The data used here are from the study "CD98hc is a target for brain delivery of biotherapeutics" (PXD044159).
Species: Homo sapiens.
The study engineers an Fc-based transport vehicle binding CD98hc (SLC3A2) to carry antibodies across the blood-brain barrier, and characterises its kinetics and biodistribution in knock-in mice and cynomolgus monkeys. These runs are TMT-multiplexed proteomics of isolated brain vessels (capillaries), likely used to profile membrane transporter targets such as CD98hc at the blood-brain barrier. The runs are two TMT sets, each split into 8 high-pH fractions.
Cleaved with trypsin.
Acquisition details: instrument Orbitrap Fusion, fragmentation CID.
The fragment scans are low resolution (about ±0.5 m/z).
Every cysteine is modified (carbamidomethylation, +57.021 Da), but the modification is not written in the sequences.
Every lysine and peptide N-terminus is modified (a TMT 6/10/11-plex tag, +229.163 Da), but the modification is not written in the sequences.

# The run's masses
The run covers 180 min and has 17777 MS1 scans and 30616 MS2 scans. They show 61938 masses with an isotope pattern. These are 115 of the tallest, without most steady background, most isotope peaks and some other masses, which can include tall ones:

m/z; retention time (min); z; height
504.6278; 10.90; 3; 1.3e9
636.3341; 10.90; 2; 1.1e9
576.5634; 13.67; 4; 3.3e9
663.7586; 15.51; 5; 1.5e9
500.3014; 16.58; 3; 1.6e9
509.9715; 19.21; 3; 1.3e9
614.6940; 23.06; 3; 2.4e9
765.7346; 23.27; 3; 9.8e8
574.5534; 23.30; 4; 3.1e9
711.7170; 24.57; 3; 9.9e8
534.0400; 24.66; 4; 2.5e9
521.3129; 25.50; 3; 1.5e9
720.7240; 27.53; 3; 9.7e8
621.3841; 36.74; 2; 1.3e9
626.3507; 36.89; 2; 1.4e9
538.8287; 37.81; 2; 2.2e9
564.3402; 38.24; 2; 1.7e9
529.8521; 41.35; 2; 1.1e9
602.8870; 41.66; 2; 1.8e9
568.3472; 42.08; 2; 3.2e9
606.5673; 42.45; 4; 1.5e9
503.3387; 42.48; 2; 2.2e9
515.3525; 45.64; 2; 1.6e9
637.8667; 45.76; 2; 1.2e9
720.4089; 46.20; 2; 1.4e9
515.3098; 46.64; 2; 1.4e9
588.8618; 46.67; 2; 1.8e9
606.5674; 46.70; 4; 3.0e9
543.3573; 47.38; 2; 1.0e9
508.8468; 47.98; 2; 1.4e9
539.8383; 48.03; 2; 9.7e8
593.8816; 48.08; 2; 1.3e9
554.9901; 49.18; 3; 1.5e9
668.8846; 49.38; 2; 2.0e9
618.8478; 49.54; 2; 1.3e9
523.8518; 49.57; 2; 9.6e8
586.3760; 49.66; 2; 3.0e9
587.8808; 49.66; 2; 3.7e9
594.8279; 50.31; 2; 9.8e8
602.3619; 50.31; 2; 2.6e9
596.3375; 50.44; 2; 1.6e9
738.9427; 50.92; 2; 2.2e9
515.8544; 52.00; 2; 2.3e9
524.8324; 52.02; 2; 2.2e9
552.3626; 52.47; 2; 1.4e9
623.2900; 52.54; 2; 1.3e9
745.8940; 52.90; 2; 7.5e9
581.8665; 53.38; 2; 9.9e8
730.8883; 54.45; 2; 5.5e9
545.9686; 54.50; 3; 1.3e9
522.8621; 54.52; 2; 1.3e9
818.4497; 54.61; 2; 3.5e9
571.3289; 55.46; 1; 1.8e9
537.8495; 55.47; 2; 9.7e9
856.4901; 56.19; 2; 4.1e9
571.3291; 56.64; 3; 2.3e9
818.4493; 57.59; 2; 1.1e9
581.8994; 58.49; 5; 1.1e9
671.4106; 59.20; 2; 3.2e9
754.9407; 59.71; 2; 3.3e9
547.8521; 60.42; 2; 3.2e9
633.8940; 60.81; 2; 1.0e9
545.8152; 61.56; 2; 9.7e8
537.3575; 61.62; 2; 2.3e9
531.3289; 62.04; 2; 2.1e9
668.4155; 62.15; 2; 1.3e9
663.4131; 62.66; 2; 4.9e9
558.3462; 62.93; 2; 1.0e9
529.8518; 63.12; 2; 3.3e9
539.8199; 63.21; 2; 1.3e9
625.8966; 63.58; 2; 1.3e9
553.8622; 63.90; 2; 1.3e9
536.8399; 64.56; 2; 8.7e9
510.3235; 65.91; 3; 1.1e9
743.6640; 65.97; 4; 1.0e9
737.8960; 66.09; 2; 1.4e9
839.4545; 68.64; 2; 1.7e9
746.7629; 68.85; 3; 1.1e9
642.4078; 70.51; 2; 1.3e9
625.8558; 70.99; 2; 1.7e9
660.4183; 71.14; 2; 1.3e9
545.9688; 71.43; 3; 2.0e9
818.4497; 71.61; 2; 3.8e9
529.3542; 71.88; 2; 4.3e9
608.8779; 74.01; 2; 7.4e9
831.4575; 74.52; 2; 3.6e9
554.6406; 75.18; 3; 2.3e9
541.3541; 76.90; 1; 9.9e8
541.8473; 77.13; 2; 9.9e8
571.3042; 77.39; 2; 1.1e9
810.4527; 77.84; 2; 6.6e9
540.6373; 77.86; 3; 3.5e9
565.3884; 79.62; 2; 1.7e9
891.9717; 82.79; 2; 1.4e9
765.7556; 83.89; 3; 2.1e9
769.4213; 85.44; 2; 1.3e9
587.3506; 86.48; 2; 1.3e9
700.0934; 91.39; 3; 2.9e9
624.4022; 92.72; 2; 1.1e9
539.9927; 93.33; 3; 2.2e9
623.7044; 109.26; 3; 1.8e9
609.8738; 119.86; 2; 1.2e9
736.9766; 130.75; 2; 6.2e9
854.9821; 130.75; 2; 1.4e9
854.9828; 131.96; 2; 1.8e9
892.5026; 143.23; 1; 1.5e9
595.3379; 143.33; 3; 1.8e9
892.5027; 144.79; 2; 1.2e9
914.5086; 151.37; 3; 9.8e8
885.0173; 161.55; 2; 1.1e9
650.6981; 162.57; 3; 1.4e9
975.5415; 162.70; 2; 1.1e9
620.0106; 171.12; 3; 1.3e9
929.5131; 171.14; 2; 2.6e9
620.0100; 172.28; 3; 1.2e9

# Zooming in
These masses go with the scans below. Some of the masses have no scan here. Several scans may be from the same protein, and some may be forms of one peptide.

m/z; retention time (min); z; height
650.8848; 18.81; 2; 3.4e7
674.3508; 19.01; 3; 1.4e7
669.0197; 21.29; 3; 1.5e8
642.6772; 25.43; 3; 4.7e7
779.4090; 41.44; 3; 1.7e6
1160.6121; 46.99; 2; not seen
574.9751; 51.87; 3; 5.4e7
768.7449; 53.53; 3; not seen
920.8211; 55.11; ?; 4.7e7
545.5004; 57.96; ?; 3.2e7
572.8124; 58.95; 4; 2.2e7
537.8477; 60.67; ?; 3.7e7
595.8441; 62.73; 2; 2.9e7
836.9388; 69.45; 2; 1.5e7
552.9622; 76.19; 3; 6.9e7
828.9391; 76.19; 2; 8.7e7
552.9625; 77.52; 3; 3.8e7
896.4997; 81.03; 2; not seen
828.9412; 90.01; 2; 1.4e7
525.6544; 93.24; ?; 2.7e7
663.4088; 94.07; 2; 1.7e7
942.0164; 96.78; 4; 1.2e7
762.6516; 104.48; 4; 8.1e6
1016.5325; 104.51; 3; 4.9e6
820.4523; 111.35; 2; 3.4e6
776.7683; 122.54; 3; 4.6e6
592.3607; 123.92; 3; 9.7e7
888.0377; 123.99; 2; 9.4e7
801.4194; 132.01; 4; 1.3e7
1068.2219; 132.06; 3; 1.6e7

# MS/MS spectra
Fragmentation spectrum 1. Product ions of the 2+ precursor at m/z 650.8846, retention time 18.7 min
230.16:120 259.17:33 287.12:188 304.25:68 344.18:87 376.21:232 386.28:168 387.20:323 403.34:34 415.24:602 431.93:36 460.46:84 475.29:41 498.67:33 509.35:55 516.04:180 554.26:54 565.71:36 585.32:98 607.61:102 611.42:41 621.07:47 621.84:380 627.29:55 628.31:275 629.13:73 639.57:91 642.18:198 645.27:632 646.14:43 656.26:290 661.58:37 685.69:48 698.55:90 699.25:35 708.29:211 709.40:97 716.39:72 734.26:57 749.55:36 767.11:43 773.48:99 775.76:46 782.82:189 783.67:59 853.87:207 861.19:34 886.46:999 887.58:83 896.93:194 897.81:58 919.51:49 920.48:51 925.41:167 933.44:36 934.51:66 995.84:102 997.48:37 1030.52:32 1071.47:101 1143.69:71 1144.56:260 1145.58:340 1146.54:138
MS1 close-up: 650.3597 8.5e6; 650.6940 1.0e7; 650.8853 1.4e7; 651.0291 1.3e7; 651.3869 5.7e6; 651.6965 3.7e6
Peak identities: 376.21 -> y1, 475.29 -> y2, 645.27 -> y4, 716.39 -> y5, 773.48 -> y6, 886.46 -> y7, 287.12 -> b1, 415.24 -> b2, 585.32 -> b4, 656.26 -> b5, 925.41 -> b8, 997.48 -> y8-NH3, 259.17 -> a1, 387.20 -> a2, 628.31 -> y4-NH3 or a5, 646.14 -> y4 isotope, 887.58 -> y7 isotope
Rank 1: GQP(ox)GAP(ox)GVK - 75%
Protein: Collagen alpha-2(I) chain (COL1A2, P08123), if the peptide is right

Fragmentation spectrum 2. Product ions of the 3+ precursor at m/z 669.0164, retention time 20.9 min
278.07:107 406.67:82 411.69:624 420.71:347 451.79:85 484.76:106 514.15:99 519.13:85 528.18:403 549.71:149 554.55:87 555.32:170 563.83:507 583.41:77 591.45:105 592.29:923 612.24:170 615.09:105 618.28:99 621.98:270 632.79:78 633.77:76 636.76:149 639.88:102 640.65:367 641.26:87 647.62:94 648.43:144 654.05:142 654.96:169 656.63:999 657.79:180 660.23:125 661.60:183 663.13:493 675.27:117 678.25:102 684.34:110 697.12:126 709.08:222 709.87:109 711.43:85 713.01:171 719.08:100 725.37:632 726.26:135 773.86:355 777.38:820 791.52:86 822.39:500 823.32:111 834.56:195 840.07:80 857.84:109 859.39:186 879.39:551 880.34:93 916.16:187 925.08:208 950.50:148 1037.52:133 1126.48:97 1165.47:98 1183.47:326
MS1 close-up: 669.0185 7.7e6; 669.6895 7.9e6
Peak identities: 555.32 -> y5, 278.07 -> y5 2+, 612.24 -> y6, 725.37 -> y7, 822.39 -> y8, 411.69 -> y8 2+, 879.39 -> y9, 950.50 -> y10, 1037.52 -> y11, 1165.47 -> y13, 647.62 -> y14 2+, 711.43 -> b5, 420.71 -> b6 2+, 484.76 -> b8 2+, 528.18 -> b9 2+, 1126.48 -> b10, 563.83 -> b10 2+, 1183.47 -> b11, 592.29 -> b11 2+, 640.65 -> b12 2+, 859.39 -> b17 2+, 916.16 -> b18 2+, 632.79 -> b12-NH3 2+, 519.13 -> y11 2+ or b9-H2O 2+, 663.13 -> prec-H2O 3+, 726.26 -> y7 isotope, 880.34 -> y9 isotope
Rank 1: RGPNGEAGSAGPP(ox)GPP(ox)GLR - 70%
Protein: Collagen alpha-2(I) chain (COL1A2, P08123), if the peptide is right

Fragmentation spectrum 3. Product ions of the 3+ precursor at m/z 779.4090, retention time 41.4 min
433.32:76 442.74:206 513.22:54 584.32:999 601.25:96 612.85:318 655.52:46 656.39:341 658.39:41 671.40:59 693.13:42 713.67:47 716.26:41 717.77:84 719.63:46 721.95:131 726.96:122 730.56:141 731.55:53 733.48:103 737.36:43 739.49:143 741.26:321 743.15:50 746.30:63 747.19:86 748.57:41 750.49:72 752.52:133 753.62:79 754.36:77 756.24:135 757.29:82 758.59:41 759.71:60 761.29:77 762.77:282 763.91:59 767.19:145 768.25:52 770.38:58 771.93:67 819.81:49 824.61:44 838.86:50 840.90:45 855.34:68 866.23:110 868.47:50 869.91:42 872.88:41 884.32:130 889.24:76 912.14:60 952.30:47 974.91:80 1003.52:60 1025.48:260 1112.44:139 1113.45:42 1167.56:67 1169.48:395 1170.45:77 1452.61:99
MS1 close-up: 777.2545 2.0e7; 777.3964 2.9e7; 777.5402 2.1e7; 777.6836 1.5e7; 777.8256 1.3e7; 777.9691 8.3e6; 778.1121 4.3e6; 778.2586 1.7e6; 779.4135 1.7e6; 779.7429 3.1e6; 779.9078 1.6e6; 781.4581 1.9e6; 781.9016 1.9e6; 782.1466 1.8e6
Peak identities: 433.32 -> y2, 601.25 -> y4, 658.39 -> y5, 442.74 -> y7 2+, 1167.56 -> y10, 584.32 -> y10 2+, 612.85 -> y11 2+, 656.39 -> y12 2+, 741.26 -> y14 2+, 869.91 -> y17 2+, 974.91 -> y19 2+, 1003.52 -> y20 2+, 855.34 -> b7, 1025.48 -> b9, 1112.44 -> b10, 1169.48 -> b11, 1452.61 -> b14, 726.96 -> b14 2+, 868.47 -> b17 2+, 952.30 -> b19 2+, 754.36 -> y6-NH3, 717.77 -> b14-H2O 2+, 884.32 -> y7 or a8, 1113.45 -> b10 isotope, 1170.45 -> b11 isotope
Rank 1: TGPP(ox)GP(ox)SGISGP(ox)P(ox)GP(ox)P(ox)GPAGK - 45%; or TGP(ox)P(ox)GPSGISGP(ox)P(ox)GP(ox)P(ox)GPAGK - 25%
Protein: Collagen alpha-2(I) chain (COL1A2, P08123), if the peptide is right

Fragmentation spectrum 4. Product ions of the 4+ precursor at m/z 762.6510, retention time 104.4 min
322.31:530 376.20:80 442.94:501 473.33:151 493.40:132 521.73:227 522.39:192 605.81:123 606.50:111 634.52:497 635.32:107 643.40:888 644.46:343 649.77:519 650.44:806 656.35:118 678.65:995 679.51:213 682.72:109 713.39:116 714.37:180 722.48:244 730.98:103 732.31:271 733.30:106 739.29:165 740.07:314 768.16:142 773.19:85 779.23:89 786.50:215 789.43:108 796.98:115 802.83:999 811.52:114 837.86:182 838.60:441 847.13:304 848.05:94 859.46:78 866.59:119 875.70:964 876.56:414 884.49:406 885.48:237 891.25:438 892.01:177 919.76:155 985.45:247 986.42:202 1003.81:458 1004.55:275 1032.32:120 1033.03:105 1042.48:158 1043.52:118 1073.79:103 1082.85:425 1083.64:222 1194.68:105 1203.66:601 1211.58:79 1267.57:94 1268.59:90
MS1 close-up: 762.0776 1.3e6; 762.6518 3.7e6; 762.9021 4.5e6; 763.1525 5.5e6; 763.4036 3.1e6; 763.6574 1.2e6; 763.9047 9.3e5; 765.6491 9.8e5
Peak identities: 376.20 -> y1, 473.33 -> y2, 643.40 -> y4, 322.31 -> y4 2+, 714.37 -> y5, 884.49 -> y7, 442.94 -> y7 2+, 649.77 -> y11 2+, 678.65 -> y12 2+, 891.25 -> y17 2+, 919.76 -> y18 2+, 1003.81 -> y20 2+, 1032.32 -> y21 2+, 732.31 -> b6, 789.43 -> b7, 985.45 -> b9, 1042.48 -> b10, 1267.57 -> b13, 739.29 -> b15 2+, 768.16 -> b16 2+, 811.52 -> b17 2+, 847.13 -> b18 2+, 875.70 -> b19 2+, 1082.85 -> b23 2+, 837.86 -> b18-H2O 2+, 866.59 -> b19-H2O 2+ or y7-H2O, 644.46 -> y4 isotope, 733.30 -> b6 isotope, 885.48 -> y7 isotope, 1043.52 -> b10 isotope, 1268.59 -> b13 isotope
Rank 1: GSDGSVGPVGPAGPIGSAGPP(ox)GFP(ox)GAP(ox)GPK - 35%
Protein: Collagen alpha-2(I) chain (COL1A2, P08123), if the peptide is right

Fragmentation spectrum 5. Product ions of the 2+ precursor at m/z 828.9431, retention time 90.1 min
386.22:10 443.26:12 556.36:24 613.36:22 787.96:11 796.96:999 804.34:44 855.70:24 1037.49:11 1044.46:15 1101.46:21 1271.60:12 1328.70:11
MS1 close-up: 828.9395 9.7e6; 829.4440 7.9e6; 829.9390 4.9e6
Peak identities: 1044.46 -> y10, 1101.46 -> y11, 1271.60 -> y13, 386.22 -> b2, 556.36 -> b4, 613.36 -> b5, 1328.70 -> b12
Rank 1: GVGLGP(ox)GPM(ox)GLMGPR - 15%; or GVGLGP(ox)GPMGLM(ox)GPR - 10%; or GVGLGP(ox)GP(ox)MGLMGPR - 5%
Protein: Collagen alpha-2(I) chain (COL1A2, P08123), if the peptide is right

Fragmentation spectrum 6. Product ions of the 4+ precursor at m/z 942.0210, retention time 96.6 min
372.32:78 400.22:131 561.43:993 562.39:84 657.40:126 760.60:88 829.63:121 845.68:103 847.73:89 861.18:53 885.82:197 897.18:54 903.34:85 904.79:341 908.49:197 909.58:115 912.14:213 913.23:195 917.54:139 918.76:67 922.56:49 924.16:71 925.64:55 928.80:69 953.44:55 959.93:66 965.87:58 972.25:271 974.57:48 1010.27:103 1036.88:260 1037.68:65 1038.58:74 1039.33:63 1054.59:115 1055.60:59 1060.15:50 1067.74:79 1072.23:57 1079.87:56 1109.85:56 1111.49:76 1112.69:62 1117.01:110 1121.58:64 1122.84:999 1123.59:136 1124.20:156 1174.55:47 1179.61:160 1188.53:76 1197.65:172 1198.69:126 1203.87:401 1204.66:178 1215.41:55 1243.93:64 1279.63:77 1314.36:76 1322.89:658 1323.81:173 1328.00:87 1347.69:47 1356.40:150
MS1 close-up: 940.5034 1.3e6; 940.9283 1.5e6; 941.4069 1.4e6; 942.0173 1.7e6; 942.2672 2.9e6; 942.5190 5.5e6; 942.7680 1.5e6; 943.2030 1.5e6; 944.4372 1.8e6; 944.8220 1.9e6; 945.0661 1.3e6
Peak identities: 908.49 -> y10, 1121.58 -> y12, 561.43 -> y12 2+, 760.60 -> y16 2+, 845.68 -> y18 2+, 972.25 -> y21 2+, 1215.41 -> y23 2+, 1243.93 -> y24 2+, 829.63 -> y24 3+, 1328.00 -> y26 2+, 1356.40 -> y27 2+, 904.79 -> y27 3+, 1122.84 -> y34 3+, 400.22 -> b2, 657.40 -> b5, 1054.59 -> b9, 1111.49 -> b10, 1279.63 -> b12, 847.73 -> b14 2+, 912.14 -> b15 2+, 1038.58 -> b18 2+, 1322.89 -> b24 2+, 1010.27 -> b28 3+, 372.32 -> a2, 1036.88 -> y22 2+ or y31 3+, 909.58 -> y10 isotope, 1055.60 -> b9 isotope, 1112.69 -> b10 isotope
Rank 1: GLP(ox)GSP(ox)GNIGPAGKEGPVGLP(ox)GIDGRP(ox)GPIGPAGAR - 35%
Protein: Collagen alpha-2(I) chain (COL1A2, P08123), if the peptide is right

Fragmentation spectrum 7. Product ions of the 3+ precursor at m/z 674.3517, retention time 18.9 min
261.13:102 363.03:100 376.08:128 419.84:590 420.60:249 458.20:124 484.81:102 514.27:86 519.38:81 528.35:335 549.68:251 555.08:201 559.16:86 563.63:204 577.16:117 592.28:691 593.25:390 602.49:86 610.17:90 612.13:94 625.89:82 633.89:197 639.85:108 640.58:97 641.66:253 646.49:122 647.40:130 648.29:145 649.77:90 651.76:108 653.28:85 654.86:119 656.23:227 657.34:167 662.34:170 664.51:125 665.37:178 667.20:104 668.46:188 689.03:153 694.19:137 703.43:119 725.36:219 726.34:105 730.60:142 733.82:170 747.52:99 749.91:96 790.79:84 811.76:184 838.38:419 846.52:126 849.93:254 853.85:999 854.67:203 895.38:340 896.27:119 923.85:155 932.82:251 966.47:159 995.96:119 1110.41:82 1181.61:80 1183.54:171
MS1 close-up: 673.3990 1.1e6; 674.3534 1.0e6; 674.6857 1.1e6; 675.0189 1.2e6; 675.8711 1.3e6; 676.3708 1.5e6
Peak identities: 458.20 -> y4, 725.36 -> y7, 838.38 -> y8, 419.84 -> y8 2+, 895.38 -> y9, 966.47 -> y10, 1110.41 -> y12, 1181.61 -> y13, 656.23 -> y14 2+, 484.81 -> b8 2+, 528.35 -> b9 2+, 1183.54 -> b11, 592.28 -> b11 2+, 733.82 -> b14 2+, 923.85 -> b18 2+, 519.38 -> b9-H2O 2+, 639.85 -> b12-H2O 2+, 668.46 -> prec-H2O 3+, 726.34 -> y7 isotope, 896.27 -> y9 isotope
Rank 1: RGPNGEAGSAGP(ox)P(ox)GPP(ox)GLR - 75%
Protein: Collagen alpha-2(I) chain (COL1A2, P08123), if the peptide is right

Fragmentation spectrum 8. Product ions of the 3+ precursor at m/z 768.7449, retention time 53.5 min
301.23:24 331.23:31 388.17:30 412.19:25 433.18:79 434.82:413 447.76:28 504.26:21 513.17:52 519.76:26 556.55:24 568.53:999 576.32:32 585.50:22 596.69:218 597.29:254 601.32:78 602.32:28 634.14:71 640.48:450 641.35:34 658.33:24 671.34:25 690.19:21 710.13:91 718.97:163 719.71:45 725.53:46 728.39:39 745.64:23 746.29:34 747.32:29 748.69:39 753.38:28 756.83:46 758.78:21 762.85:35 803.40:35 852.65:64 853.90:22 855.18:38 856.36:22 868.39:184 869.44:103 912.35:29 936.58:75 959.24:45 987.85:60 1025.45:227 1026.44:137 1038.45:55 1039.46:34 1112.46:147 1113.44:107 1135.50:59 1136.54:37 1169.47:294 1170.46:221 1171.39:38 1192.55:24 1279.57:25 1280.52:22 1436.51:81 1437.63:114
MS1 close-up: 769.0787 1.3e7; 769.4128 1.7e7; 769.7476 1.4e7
Peak identities: 433.18 -> y2, 504.26 -> y3, 601.32 -> y4, 301.23 -> y4 2+, 658.33 -> y5, 868.39 -> y7, 434.82 -> y7 2+, 1038.45 -> y9, 519.76 -> y9 2+, 1135.50 -> y10, 568.53 -> y10 2+, 1192.55 -> y11, 597.29 -> y11 2+, 1279.57 -> y12, 640.48 -> y12 2+, 725.53 -> y14 2+, 331.23 -> b1, 388.17 -> b2, 671.34 -> b5, 912.35 -> b8, 1025.45 -> b9, 1112.46 -> b10, 1169.47 -> b11, 1436.51 -> b14, 718.97 -> b14 2+, 753.38 -> y6-H2O, 576.32 -> b11-H2O 2+, 710.13 -> b14-H2O 2+ or b14-NH3 2+, 602.32 -> y4 isotope, 869.44 -> y7 isotope, 1026.44 -> b9 isotope, 1039.46 -> y9 isotope, 1113.44 -> b10 isotope, 1136.54 -> y10 isotope, 1170.46 -> b11 isotope, 1280.52 -> y12 isotope
Rank 1: TGP(ox)P(ox)GPSGISGPP(ox)GPP(ox)GPAGK - 50%; or TGPP(ox)GP(ox)SGISGPP(ox)GPP(ox)GPAGK - 20%
Protein: Collagen alpha-2(I) chain (COL1A2, P08123), if the peptide is right

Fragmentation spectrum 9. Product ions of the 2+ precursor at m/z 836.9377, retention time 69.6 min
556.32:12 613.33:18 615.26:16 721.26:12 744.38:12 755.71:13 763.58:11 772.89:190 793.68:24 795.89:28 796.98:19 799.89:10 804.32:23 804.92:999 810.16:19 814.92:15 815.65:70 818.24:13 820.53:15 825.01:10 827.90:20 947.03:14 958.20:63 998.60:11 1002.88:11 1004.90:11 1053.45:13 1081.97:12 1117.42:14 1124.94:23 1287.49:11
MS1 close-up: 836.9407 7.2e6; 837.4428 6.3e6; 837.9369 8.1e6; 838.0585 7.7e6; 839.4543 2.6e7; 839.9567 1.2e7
Peak identities: 827.90 -> prec-H2O 2+
Rank 1: GVGLGP(ox)GPM(ox)GLM(ox)GPR - 15%; or GVGLGP(ox)GPMGLM(ox)GP(ox)R - 5%; or GVGLGP(ox)GPM(ox)GLMGP(ox)R - 5%
Protein: Collagen alpha-2(I) chain (COL1A2, P08123), if the peptide is right

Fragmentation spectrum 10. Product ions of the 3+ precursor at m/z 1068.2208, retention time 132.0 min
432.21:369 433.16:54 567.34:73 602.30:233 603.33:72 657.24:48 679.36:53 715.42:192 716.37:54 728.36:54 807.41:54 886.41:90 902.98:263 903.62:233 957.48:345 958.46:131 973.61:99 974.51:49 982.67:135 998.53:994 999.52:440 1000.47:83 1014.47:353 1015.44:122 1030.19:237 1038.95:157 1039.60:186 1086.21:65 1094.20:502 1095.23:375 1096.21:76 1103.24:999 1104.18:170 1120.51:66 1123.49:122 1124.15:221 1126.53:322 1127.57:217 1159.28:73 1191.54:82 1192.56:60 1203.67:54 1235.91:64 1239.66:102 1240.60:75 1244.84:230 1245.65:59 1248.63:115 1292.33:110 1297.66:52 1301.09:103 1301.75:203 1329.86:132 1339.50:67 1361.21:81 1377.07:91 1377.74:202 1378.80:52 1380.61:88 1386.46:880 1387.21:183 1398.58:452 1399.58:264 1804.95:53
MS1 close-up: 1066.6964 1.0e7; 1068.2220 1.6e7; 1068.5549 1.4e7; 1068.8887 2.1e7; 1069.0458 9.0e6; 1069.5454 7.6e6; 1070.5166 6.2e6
Peak identities: 432.21 -> y4, 602.30 -> y6, 715.42 -> y7, 998.53 -> y10, 1126.53 -> y12, 1239.66 -> y13, 1804.95 -> y19, 902.98 -> y19 2+, 1123.49 -> y24 2+, 1159.28 -> y25 2+, 657.24 -> b5, 728.36 -> b6, 886.41 -> b8, 957.48 -> b9, 1014.47 -> b10, 1240.60 -> b12, 1297.66 -> b13, 1398.58 -> b14, 982.67 -> b20 2+, 1103.24 -> b23 2+, 1244.84 -> b26 2+, 1301.09 -> b27 2+, 1329.86 -> b28 2+, 1386.46 -> b29 2+, 1086.21 -> y23-H2O 2+, 1380.61 -> b14-H2O, 1094.20 -> b23-H2O 2+, 1292.33 -> b27-H2O 2+, 973.61 -> b20-H2O 2+ or y21-NH3 2+, 1030.19 -> b21-H2O 2+ or y22-NH3 2+, 1038.95 -> b21 2+ or y22 2+, 433.16 -> y4 isotope, 603.33 -> y6 isotope, 716.37 -> y7 isotope, 958.46 -> b9 isotope, 999.52 -> y10 isotope, 1015.44 -> b10 isotope, 1399.58 -> b14 isotope
Rank 1: GPSGEAGTAGP(ox)P(ox)GTP(ox)GPQGLLGAP(ox)GILGLP(ox)GSR - 35%
Protein: Collagen alpha-2(I) chain (COL1A2, P08123), if the peptide is right

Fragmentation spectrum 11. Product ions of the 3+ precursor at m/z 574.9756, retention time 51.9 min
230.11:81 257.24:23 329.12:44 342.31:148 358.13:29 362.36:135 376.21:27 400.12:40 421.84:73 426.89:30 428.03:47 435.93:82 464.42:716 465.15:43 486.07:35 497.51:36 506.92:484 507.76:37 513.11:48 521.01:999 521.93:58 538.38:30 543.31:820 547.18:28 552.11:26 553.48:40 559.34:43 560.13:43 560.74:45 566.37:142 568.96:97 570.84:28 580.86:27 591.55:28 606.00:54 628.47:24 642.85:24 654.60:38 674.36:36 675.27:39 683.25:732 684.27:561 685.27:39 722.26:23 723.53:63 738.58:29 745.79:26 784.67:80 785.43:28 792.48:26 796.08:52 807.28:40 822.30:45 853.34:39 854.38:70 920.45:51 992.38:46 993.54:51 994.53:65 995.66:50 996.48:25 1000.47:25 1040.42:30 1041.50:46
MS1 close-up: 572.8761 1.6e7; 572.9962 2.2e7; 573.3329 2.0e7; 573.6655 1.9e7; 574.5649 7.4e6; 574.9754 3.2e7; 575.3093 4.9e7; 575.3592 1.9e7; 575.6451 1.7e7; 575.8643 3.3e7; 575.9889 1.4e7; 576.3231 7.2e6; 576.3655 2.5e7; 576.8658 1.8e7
Peak identities: 329.12 -> y3, 513.11 -> y5, 683.25 -> y7, 342.31 -> y7 2+, 853.34 -> y9, 1000.47 -> y10, 362.36 -> b5 2+, 464.42 -> b7 2+, 1040.42 -> b8, 521.01 -> b8 2+, 566.37 -> a4, 435.93 -> b6 2+ or y13-H2O 3+
Rank 1: GLHGEFGLP(ox)GP(ox)AGPR - 60%; or GLHGEFGLP(ox)GPAGP(ox)R - 15%
Protein: Collagen alpha-2(I) chain (COL1A2, P08123), if the peptide is right

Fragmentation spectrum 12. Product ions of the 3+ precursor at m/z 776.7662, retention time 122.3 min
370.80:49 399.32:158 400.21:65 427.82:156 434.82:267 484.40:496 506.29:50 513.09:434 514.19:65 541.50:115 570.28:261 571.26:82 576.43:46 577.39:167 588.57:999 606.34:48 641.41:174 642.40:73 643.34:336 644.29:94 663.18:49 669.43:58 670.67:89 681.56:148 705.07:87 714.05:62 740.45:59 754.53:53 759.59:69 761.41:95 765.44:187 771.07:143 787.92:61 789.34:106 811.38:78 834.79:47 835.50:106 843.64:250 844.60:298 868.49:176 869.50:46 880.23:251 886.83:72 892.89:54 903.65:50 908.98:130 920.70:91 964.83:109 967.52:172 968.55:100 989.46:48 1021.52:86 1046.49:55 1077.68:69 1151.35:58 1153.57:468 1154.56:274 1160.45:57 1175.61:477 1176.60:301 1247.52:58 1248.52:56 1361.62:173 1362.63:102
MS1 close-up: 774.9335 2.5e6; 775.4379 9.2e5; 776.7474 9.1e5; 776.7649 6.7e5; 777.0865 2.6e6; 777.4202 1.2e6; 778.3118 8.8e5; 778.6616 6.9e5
Peak identities: 513.09 -> y5, 811.38 -> y9, 1021.52 -> y11, 1175.61 -> y13, 588.57 -> y13 2+, 1361.62 -> y15, 681.56 -> y15 2+, 964.83 -> y22 2+, 669.43 -> b5, 740.45 -> b6, 868.49 -> b8, 434.82 -> b8 2+, 967.52 -> b9, 484.40 -> b9 2+, 1153.57 -> b11, 577.39 -> b11 2+, 759.59 -> b15 2+, 787.92 -> b16 2+, 844.60 -> b17 2+, 1077.68 -> b23 2+, 835.50 -> b17-H2O 2+, 570.28 -> y6 or b4, 641.41 -> y7 or a5, 880.23 -> b18 2+ or y20 2+, 908.98 -> y21 2+ or b19 2+, 771.07 -> prec-H2O 3+, 514.19 -> y5 isotope, 869.50 -> b8 isotope, 968.55 -> b9 isotope, 1154.56 -> b11 isotope, 1176.60 -> y13 isotope, 1362.63 -> y15 isotope
Rank 1: GLP(ox)GVAGAVGEPGPLGIAGPP(ox)GAR - 60%; or GLP(ox)GVAGAVGEPGPLGIAGP(ox)PGAR - 10%
Protein: Collagen alpha-2(I) chain (COL1A2, P08123), if the peptide is right

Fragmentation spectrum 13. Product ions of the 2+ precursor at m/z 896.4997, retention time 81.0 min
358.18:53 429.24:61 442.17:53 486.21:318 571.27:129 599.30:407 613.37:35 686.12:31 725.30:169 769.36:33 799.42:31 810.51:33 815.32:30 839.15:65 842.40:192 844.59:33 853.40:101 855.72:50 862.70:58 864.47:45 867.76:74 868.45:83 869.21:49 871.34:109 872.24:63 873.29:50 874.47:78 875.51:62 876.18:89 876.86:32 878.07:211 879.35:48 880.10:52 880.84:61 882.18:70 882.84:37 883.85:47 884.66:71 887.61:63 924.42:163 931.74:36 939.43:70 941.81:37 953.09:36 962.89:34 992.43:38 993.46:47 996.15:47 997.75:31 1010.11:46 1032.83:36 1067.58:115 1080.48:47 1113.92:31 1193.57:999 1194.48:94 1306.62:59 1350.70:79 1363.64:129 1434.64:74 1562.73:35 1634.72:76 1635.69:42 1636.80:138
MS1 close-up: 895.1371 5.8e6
Peak identities: 442.17 -> y4, 725.30 -> y7, 853.40 -> y9, 924.42 -> y10, 1080.48 -> y12, 1193.57 -> y13, 1306.62 -> y14, 1363.64 -> y15, 1434.64 -> y16, 358.18 -> b2, 429.24 -> b3, 486.21 -> b4, 599.30 -> b5, 769.36 -> b7, 868.45 -> b8, 939.43 -> b9, 1067.58 -> b11, 1350.70 -> b14, 571.27 -> a5, 887.61 -> prec-H2O 2+, 1194.48 -> y13 isotope
Rank 1: GAAGLP(ox)GVAGAP(ox)GLP(ox)GPR - 70%
Protein: Collagen alpha-2(I) chain (COL1A2, P08123), if the peptide is right

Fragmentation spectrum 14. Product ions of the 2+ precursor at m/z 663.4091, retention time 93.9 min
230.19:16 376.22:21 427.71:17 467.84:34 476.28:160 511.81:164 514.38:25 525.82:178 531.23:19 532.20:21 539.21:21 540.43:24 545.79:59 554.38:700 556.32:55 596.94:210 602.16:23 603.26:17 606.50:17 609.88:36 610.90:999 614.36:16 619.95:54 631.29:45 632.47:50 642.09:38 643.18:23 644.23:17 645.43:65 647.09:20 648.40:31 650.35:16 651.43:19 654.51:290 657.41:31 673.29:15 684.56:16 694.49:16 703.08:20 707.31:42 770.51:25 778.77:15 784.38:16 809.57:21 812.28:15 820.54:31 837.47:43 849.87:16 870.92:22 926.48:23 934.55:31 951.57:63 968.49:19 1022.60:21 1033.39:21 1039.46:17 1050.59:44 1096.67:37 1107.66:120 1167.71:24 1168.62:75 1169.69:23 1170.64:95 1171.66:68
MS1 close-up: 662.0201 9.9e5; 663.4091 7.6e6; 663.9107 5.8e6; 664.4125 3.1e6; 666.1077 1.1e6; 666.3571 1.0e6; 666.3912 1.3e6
Peak identities: 770.51 -> y8, 926.48 -> y9, 556.32 -> b3, 837.47 -> b6, 951.57 -> b7, 476.28 -> b7 2+, 1050.59 -> b8, 525.82 -> b8 2+, 1107.66 -> b9, 554.38 -> b9 2+, 610.90 -> b10 2+, 539.21 -> b3-NH3, 707.31 -> b5-NH3, 820.54 -> b6-NH3, 934.55 -> b7-NH3, 809.57 -> a6, 654.51 -> prec-H2O 2+
Rank 1: GIRPAINVGLS - 99%
Protein: ATP synthase F(1) complex subunit alpha, mitochondrial (ATP5F1A, P25705)

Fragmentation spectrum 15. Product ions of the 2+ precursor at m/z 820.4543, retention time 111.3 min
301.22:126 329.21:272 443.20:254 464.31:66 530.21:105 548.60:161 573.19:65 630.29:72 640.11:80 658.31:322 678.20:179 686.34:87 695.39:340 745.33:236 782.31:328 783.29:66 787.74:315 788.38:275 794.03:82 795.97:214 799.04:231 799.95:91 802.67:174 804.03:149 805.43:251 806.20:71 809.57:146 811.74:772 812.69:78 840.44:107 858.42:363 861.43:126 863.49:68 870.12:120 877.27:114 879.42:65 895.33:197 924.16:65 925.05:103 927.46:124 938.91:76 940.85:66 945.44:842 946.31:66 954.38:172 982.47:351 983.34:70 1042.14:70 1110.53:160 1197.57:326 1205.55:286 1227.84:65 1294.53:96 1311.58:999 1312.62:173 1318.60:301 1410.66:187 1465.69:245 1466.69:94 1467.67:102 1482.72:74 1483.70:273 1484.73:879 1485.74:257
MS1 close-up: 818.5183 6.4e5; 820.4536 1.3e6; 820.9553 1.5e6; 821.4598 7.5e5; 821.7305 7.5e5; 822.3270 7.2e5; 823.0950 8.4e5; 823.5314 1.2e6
Peak identities: 695.39 -> y5, 782.31 -> y6, 895.33 -> y7, 982.47 -> y8, 1110.53 -> y9, 1197.57 -> y10, 1311.58 -> y11, 329.21 -> b1, 443.20 -> b2, 530.21 -> b3, 658.31 -> b4, 745.33 -> b5, 858.42 -> b6, 945.44 -> b7, 1205.55 -> b9, 1318.60 -> b10, 1465.69 -> b11, 678.20 -> y5-NH3, 1294.53 -> y11-NH3, 840.44 -> b6-H2O, 927.46 -> b7-H2O, 301.22 -> a1, 630.29 -> a4, 811.74 -> prec-H2O 2+, 783.29 -> y6 isotope, 946.31 -> b7 isotope, 983.34 -> y8 isotope, 1312.62 -> y11 isotope, 1466.69 -> b11 isotope
Rank 1: VNSQSLSPYLFR - 99%
Protein: Secreted phosphoprotein 24 (SPP2, Q13103)

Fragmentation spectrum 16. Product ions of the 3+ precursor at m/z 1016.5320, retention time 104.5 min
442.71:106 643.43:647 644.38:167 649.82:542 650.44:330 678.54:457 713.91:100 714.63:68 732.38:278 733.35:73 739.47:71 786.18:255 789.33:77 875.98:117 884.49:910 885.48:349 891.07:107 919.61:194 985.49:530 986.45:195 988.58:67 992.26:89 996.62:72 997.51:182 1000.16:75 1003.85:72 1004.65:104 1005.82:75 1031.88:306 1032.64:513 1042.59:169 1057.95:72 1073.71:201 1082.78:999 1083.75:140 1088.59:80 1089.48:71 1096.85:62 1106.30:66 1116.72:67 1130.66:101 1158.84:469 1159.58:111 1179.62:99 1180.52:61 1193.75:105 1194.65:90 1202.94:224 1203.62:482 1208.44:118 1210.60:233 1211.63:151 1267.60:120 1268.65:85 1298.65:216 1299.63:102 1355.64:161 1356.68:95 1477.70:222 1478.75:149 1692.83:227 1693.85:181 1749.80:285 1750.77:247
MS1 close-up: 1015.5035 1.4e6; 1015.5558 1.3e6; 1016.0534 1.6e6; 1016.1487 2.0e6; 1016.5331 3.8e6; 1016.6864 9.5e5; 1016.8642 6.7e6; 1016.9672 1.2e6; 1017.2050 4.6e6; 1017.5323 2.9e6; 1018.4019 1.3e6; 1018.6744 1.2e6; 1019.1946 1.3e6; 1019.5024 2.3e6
Peak identities: 643.43 -> y4, 884.49 -> y7, 442.71 -> y7 2+, 1088.59 -> y9, 1298.65 -> y11, 649.82 -> y11 2+, 1355.64 -> y12, 678.54 -> y12 2+, 713.91 -> y13 2+, 786.18 -> y15 2+, 891.07 -> y17 2+, 919.61 -> y18 2+, 1003.85 -> y20 2+, 1031.88 -> y21 2+, 1158.84 -> y24 2+, 1208.44 -> y25 2+, 732.38 -> b6, 789.33 -> b7, 985.49 -> b9, 1042.59 -> b10, 1210.60 -> b12, 1267.60 -> b13, 1477.70 -> b15, 739.47 -> b15 2+, 1692.83 -> b18, 1749.80 -> b19, 1082.78 -> b23 2+, 1202.94 -> b26 2+, 1000.16 -> b22-H2O 2+, 1073.71 -> b23-H2O 2+, 644.38 -> y4 isotope, 733.35 -> b6 isotope, 885.48 -> y7 isotope, 986.45 -> b9 isotope, 1211.63 -> b12 isotope, 1268.65 -> b13 isotope, 1299.63 -> y11 isotope, 1356.68 -> y12 isotope, 1478.75 -> b15 isotope, 1693.85 -> b18 isotope, 1750.77 -> b19 isotope
Rank 1: GSDGSVGPVGPAGPIGSAGPP(ox)GFP(ox)GAP(ox)GPK - 35%
Protein: Collagen alpha-2(I) chain (COL1A2, P08123), if the peptide is right

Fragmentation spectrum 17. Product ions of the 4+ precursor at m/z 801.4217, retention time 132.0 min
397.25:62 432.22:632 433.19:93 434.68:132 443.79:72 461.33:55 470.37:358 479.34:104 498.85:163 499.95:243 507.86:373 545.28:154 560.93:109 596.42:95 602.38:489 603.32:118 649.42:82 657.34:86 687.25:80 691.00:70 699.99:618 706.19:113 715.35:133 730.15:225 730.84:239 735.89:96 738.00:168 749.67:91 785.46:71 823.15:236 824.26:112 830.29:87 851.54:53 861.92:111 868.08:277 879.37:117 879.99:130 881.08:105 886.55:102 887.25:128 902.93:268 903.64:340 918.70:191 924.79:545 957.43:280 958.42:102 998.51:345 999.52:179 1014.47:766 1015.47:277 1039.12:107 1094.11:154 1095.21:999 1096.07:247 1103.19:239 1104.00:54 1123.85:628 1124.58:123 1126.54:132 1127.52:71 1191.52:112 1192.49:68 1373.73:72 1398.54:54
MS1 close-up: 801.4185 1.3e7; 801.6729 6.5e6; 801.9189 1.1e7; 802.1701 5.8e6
Peak identities: 432.22 -> y4, 545.28 -> y5, 602.38 -> y6, 715.35 -> y7, 998.51 -> y10, 499.95 -> y10 2+, 1126.54 -> y12, 902.93 -> y19 2+, 1095.21 -> y23 2+, 1123.85 -> y24 2+, 657.34 -> b5, 785.46 -> b7, 886.55 -> b8, 957.43 -> b9, 479.34 -> b9 2+, 1014.47 -> b10, 507.86 -> b10 2+, 1398.54 -> b14, 699.99 -> b14 2+, 1103.19 -> b23 2+, 1094.11 -> b23-H2O 2+, 433.19 -> y4 isotope, 603.32 -> y6 isotope, 958.42 -> b9 isotope, 999.52 -> y10 isotope, 1015.47 -> b10 isotope
Rank 1: GPSGEAGTAGP(ox)P(ox)GTP(ox)GPQGLLGAP(ox)GILGLP(ox)GSR - 35%
Protein: Collagen alpha-2(I) chain (COL1A2, P08123), if the peptide is right

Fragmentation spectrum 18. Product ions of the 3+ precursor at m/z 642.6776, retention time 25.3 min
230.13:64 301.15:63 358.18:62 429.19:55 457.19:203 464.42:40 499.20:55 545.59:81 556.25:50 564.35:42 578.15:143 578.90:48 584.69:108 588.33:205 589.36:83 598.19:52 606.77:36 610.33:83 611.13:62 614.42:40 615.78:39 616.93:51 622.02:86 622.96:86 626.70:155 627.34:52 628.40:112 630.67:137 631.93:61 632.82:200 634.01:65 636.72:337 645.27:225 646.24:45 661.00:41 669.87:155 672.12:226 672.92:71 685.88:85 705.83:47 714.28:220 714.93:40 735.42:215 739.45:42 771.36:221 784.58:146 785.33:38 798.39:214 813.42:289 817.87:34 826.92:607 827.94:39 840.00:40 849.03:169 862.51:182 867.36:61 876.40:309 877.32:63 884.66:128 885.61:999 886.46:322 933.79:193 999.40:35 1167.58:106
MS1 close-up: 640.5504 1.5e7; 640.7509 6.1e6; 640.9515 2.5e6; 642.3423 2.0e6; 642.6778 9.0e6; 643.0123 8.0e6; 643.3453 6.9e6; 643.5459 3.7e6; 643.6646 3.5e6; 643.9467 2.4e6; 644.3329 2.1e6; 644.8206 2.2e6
Peak identities: 499.20 -> y5, 556.25 -> y6, 714.28 -> y8, 771.36 -> y9, 464.42 -> y10 2+, 669.87 -> y15 2+, 735.42 -> y16 2+, 813.42 -> y18 2+, 301.15 -> b1, 358.18 -> b2, 457.19 -> b3, 588.33 -> b4, 645.27 -> b5, 999.40 -> b9, 578.15 -> b10 2+, 606.77 -> b11 2+, 685.88 -> b13 2+, 798.39 -> b16 2+, 826.92 -> b17 2+, 876.40 -> b18 2+, 627.34 -> b5-H2O, 817.87 -> b17-H2O 2+, 867.36 -> b18-H2O 2+, 429.19 -> a3, 636.72 -> prec-H2O 3+, 589.36 -> b4 isotope, 646.24 -> b5 isotope
Rank 1: AGVMGPP(ox)GSRGASGPAGVR - 80%; or AGVM(ox)GPPGSRGASGPAGVR - 10%; or AGVMGP(ox)PGSRGASGPAGVR - 10%
Protein: Collagen alpha-2(I) chain (COL1A2, P08123)

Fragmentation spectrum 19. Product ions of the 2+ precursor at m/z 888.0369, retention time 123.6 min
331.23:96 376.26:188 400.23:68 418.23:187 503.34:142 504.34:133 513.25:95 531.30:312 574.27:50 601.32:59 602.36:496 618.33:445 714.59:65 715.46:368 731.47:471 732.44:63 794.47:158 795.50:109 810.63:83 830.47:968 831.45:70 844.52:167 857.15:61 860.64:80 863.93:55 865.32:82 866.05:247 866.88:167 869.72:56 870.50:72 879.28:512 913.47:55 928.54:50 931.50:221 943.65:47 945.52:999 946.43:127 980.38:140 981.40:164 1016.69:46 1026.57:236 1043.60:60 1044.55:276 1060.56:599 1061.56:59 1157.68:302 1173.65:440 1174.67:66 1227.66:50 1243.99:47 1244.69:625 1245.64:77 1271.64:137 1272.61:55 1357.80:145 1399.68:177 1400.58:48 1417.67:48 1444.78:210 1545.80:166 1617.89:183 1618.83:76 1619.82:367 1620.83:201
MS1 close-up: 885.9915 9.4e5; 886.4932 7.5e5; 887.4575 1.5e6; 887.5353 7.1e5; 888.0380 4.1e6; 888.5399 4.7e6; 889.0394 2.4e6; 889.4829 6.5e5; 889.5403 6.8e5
Peak identities: 376.26 -> y1, 504.34 -> y2, 618.33 -> y3, 731.47 -> y4, 844.52 -> y5, 945.52 -> y6, 1060.56 -> y7, 1173.65 -> y8, 1244.69 -> y9, 1357.80 -> y10, 1444.78 -> y11, 331.23 -> b1, 418.23 -> b2, 531.30 -> b3, 602.36 -> b4, 715.46 -> b5, 830.47 -> b6, 931.50 -> b7, 1044.55 -> b8, 1157.68 -> b9, 1271.64 -> b10, 1399.68 -> b11, 601.32 -> y3-NH3, 928.54 -> y6-NH3, 1043.60 -> y7-NH3, 1227.66 -> y9-NH3, 400.23 -> b2-H2O, 513.25 -> b3-H2O, 913.47 -> b7-H2O, 1026.57 -> b8-H2O, 503.34 -> a3, 574.27 -> a4, 879.28 -> prec-H2O 2+, 732.44 -> y4 isotope, 831.45 -> b6 isotope, 946.43 -> y6 isotope, 1061.56 -> y7 isotope, 1174.67 -> y8 isotope, 1245.64 -> y9 isotope, 1272.61 -> b10 isotope, 1400.58 -> b11 isotope
Rank 1: TSIAIDTIINQK - 99%
Protein: ATP synthase F(1) complex subunit alpha, mitochondrial (ATP5F1A, P25705)

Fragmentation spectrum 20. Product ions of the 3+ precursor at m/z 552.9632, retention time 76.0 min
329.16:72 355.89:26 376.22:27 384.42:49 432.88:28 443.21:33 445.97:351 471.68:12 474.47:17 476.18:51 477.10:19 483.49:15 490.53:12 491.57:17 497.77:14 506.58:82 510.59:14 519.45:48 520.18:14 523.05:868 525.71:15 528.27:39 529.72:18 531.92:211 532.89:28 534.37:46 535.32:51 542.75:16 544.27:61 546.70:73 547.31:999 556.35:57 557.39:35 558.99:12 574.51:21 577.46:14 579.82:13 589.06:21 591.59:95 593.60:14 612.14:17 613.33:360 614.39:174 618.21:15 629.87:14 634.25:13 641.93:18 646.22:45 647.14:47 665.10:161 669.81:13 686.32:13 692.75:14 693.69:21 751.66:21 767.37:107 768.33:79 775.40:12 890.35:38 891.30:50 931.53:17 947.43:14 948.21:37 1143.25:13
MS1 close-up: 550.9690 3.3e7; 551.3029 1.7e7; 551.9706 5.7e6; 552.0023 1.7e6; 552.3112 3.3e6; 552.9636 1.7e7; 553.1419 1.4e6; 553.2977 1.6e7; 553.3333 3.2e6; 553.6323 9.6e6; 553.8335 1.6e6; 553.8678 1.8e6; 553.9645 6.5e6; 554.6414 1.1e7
Peak identities: 329.16 -> y3, 476.18 -> y4, 646.22 -> y6, 890.35 -> y8, 445.97 -> y8 2+, 947.43 -> y9, 523.05 -> y10 2+, 443.21 -> b3, 556.35 -> b4, 613.33 -> b5, 767.37 -> b7, 384.42 -> b7 2+, 432.88 -> b8 2+, 506.58 -> b9 2+, 591.59 -> b11 2+, 665.10 -> b12 2+, 528.27 -> a4, 547.31 -> prec-H2O 3+, 477.10 -> y4 isotope, 614.39 -> b5 isotope
Rank 1: GVGLGPGPM(ox)GLM(ox)GPR - 99%
Protein: Collagen alpha-2(I) chain (COL1A2, P08123)

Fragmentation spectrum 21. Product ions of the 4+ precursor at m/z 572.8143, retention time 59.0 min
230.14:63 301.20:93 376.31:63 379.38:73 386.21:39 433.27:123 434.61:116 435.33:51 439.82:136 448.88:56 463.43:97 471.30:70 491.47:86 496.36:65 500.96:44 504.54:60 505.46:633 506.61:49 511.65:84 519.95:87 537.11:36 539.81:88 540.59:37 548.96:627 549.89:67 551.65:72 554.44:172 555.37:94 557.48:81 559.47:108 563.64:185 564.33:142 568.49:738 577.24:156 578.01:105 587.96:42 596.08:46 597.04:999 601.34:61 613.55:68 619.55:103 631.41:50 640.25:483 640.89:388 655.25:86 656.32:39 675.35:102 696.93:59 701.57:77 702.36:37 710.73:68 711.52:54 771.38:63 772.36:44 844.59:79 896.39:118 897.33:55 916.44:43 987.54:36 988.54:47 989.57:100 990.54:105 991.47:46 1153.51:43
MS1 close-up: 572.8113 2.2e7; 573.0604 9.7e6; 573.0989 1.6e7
Peak identities: 376.31 -> y1, 433.27 -> y2, 601.34 -> y4, 301.20 -> y4 2+, 771.38 -> y6, 386.21 -> y6 2+, 463.43 -> y8 2+, 519.95 -> y9 2+, 597.04 -> y11 2+, 640.25 -> y12 2+, 696.93 -> y13 2+, 655.25 -> b5, 896.39 -> b8, 505.46 -> b9 2+, 548.96 -> b10 2+, 1153.51 -> b11, 577.24 -> b11 2+, 844.59 -> b17 2+, 539.81 -> b10-H2O 2+, 656.32 -> b5 isotope, 897.33 -> b8 isotope
Rank 1: TGPP(ox)GPSGISGPP(ox)GPP(ox)GPAGK - 60%; or TGP(ox)PGPSGISGPP(ox)GPP(ox)GPAGK - 5%
Protein: Collagen alpha-2(I) chain (COL1A2, P08123), if the peptide is right

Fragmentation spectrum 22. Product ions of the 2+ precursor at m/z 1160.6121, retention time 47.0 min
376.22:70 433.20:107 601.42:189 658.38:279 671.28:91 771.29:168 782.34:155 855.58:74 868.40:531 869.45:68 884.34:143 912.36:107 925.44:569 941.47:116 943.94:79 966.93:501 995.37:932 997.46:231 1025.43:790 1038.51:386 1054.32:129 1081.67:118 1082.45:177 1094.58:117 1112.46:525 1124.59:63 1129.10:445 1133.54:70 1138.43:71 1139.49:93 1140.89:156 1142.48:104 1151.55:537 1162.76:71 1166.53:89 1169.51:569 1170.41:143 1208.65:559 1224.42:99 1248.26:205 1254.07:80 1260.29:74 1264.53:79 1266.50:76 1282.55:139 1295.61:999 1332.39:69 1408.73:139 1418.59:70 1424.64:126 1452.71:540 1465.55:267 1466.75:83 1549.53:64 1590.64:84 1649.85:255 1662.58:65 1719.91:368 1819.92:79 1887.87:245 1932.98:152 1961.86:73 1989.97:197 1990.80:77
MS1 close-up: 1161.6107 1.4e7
Peak identities: 376.22 -> y1, 433.20 -> y2, 601.42 -> y4, 658.38 -> y5, 771.29 -> y6, 868.40 -> y7, 925.44 -> y8, 1038.51 -> y9, 1208.65 -> y11, 1295.61 -> y12, 1408.73 -> y13, 1649.85 -> y16, 1819.92 -> y18, 1932.98 -> y19, 966.93 -> y19 2+, 1989.97 -> y20, 995.37 -> y20 2+, 671.28 -> b5, 912.36 -> b8, 1025.43 -> b9, 1112.46 -> b10, 1169.51 -> b11, 1282.55 -> b12, 1452.71 -> b14, 1719.91 -> b17, 1887.87 -> b19, 1133.54 -> y10-H2O, 1094.58 -> b10-H2O, 1264.53 -> b12-H2O, 884.34 -> a8, 997.46 -> a9, 1424.64 -> a14, 869.45 -> y7 isotope, 1170.41 -> b11 isotope, 1990.80 -> y20 isotope
Rank 1: TGP(ox)P(ox)GPSGISGP(ox)P(ox)GPP(ox)GPAGK - 70%
Protein: Collagen alpha-2(I) chain (COL1A2, P08123), if the peptide is right

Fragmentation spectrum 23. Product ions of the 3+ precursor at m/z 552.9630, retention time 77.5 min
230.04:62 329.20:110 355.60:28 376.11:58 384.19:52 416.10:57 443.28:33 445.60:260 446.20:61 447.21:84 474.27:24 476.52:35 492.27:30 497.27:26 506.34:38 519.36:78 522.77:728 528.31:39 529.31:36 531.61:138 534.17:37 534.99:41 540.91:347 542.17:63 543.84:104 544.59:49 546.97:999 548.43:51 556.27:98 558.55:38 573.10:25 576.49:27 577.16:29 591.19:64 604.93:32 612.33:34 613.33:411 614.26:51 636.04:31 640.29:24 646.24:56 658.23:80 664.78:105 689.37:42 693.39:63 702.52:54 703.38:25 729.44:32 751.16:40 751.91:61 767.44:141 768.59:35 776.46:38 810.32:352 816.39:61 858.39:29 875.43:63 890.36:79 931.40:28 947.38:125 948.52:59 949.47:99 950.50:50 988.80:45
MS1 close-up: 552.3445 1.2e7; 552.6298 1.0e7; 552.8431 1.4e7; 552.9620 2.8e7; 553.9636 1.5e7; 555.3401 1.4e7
The same precursor as scan 20, but 2 min later. The peaks in common include scan 20's b7 2+, b12 2+, y3, y6, y8, y8 2+, y9 and y10 2+.
Peak identities: 329.20 -> y3, 646.24 -> y6, 890.36 -> y8, 445.60 -> y8 2+, 947.38 -> y9, 474.27 -> y9 2+, 522.77 -> y10 2+, 443.28 -> b3, 556.27 -> b4, 613.33 -> b5, 767.44 -> b7, 384.19 -> b7 2+, 664.78 -> b12 2+, 546.97 -> prec-H2O 3+, 614.26 -> b5 isotope, 768.59 -> b7 isotope, 948.52 -> y9 isotope
Rank 1: GVGLGPGPM(ox)GLM(ox)GPR - 99%
Protein: Collagen alpha-2(I) chain (COL1A2, P08123)

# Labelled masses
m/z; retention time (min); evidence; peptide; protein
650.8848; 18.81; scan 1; GQP(ox)GAP(ox)GVK (uncertain); COL1A2, if the peptide is right
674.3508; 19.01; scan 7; RGPNGEAGSAGP(ox)P(ox)GPP(ox)GLR (uncertain); COL1A2, if the peptide is right
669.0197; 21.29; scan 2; RGPNGEAGSAGPP(ox)GPP(ox)GLR (uncertain); COL1A2, if the peptide is right
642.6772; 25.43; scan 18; AGVMGPP(ox)GSRGASGPAGVR (site uncertain); COL1A2
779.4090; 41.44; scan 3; TGPP(ox)GP(ox)SGISGP(ox)P(ox)GP(ox)P(ox)GPAGK (only a guess); COL1A2, if the peptide is right
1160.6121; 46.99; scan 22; TGP(ox)P(ox)GPSGISGP(ox)P(ox)GPP(ox)GPAGK (uncertain); COL1A2, if the peptide is right
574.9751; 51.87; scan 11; GLHGEFGLP(ox)GP(ox)AGPR (uncertain); COL1A2, if the peptide is right
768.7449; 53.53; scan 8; TGP(ox)P(ox)GPSGISGPP(ox)GPP(ox)GPAGK (only a guess); COL1A2, if the peptide is right
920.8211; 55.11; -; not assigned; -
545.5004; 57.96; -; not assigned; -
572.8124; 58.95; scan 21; TGPP(ox)GPSGISGPP(ox)GPP(ox)GPAGK (uncertain); COL1A2, if the peptide is right
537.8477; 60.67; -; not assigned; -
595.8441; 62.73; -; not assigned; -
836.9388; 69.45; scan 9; GVGLGP(ox)GPM(ox)GLM(ox)GPR (only a guess); COL1A2, if the peptide is right
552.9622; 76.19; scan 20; GVGLGPGPM(ox)GLM(ox)GPR; COL1A2
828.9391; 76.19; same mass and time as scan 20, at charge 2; GVGLGPGPM(ox)GLM(ox)GPR; COL1A2
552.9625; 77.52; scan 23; GVGLGPGPM(ox)GLM(ox)GPR; COL1A2
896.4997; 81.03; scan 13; GAAGLP(ox)GVAGAP(ox)GLP(ox)GPR (uncertain); COL1A2, if the peptide is right
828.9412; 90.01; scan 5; GVGLGP(ox)GPM(ox)GLMGPR (only a guess); COL1A2, if the peptide is right
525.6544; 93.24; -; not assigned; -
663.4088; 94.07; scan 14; GIRPAINVGLS; ATP5F1A
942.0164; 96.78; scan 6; GLP(ox)GSP(ox)GNIGPAGKEGPVGLP(ox)GIDGRP(ox)GPIGPAGAR (only a guess); COL1A2, if the peptide is right
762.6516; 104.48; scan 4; GSDGSVGPVGPAGPIGSAGPP(ox)GFP(ox)GAP(ox)GPK (only a guess); COL1A2, if the peptide is right
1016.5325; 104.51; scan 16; GSDGSVGPVGPAGPIGSAGPP(ox)GFP(ox)GAP(ox)GPK (only a guess); COL1A2, if the peptide is right
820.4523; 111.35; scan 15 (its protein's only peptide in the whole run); VNSQSLSPYLFR; SPP2 (rests on one peptide)
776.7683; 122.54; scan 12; GLP(ox)GVAGAVGEPGPLGIAGPP(ox)GAR (uncertain); COL1A2, if the peptide is right
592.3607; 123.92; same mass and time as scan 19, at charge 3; TSIAIDTIINQK; ATP5F1A
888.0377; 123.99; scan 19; TSIAIDTIINQK; ATP5F1A
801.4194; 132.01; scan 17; GPSGEAGTAGP(ox)P(ox)GTP(ox)GPQGLLGAP(ox)GILGLP(ox)GSR (only a guess); COL1A2, if the peptide is right
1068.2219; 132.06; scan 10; GPSGEAGTAGP(ox)P(ox)GTP(ox)GPQGLLGAP(ox)GILGLP(ox)GSR (only a guess); COL1A2, if the peptide is right

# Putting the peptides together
- Scans 14 and 19: 2 peptides of ATP synthase F(1) complex subunit alpha, mitochondrial (ATP5F1A, P25705). These scans cover residues 219-230 and 403-413 of its 553 residues.
- Scans 18, 20 and 23: 2 peptides of Collagen alpha-2(I) chain (COL1A2, P08123). These scans cover residues 85-99 and 414-432 of its 1366 residues. Scans 1, 2, 3, 4, 5, 6, 7, 8, 9, 10, 11, 12, 13, 16, 17, 21 and 22 may belong here too.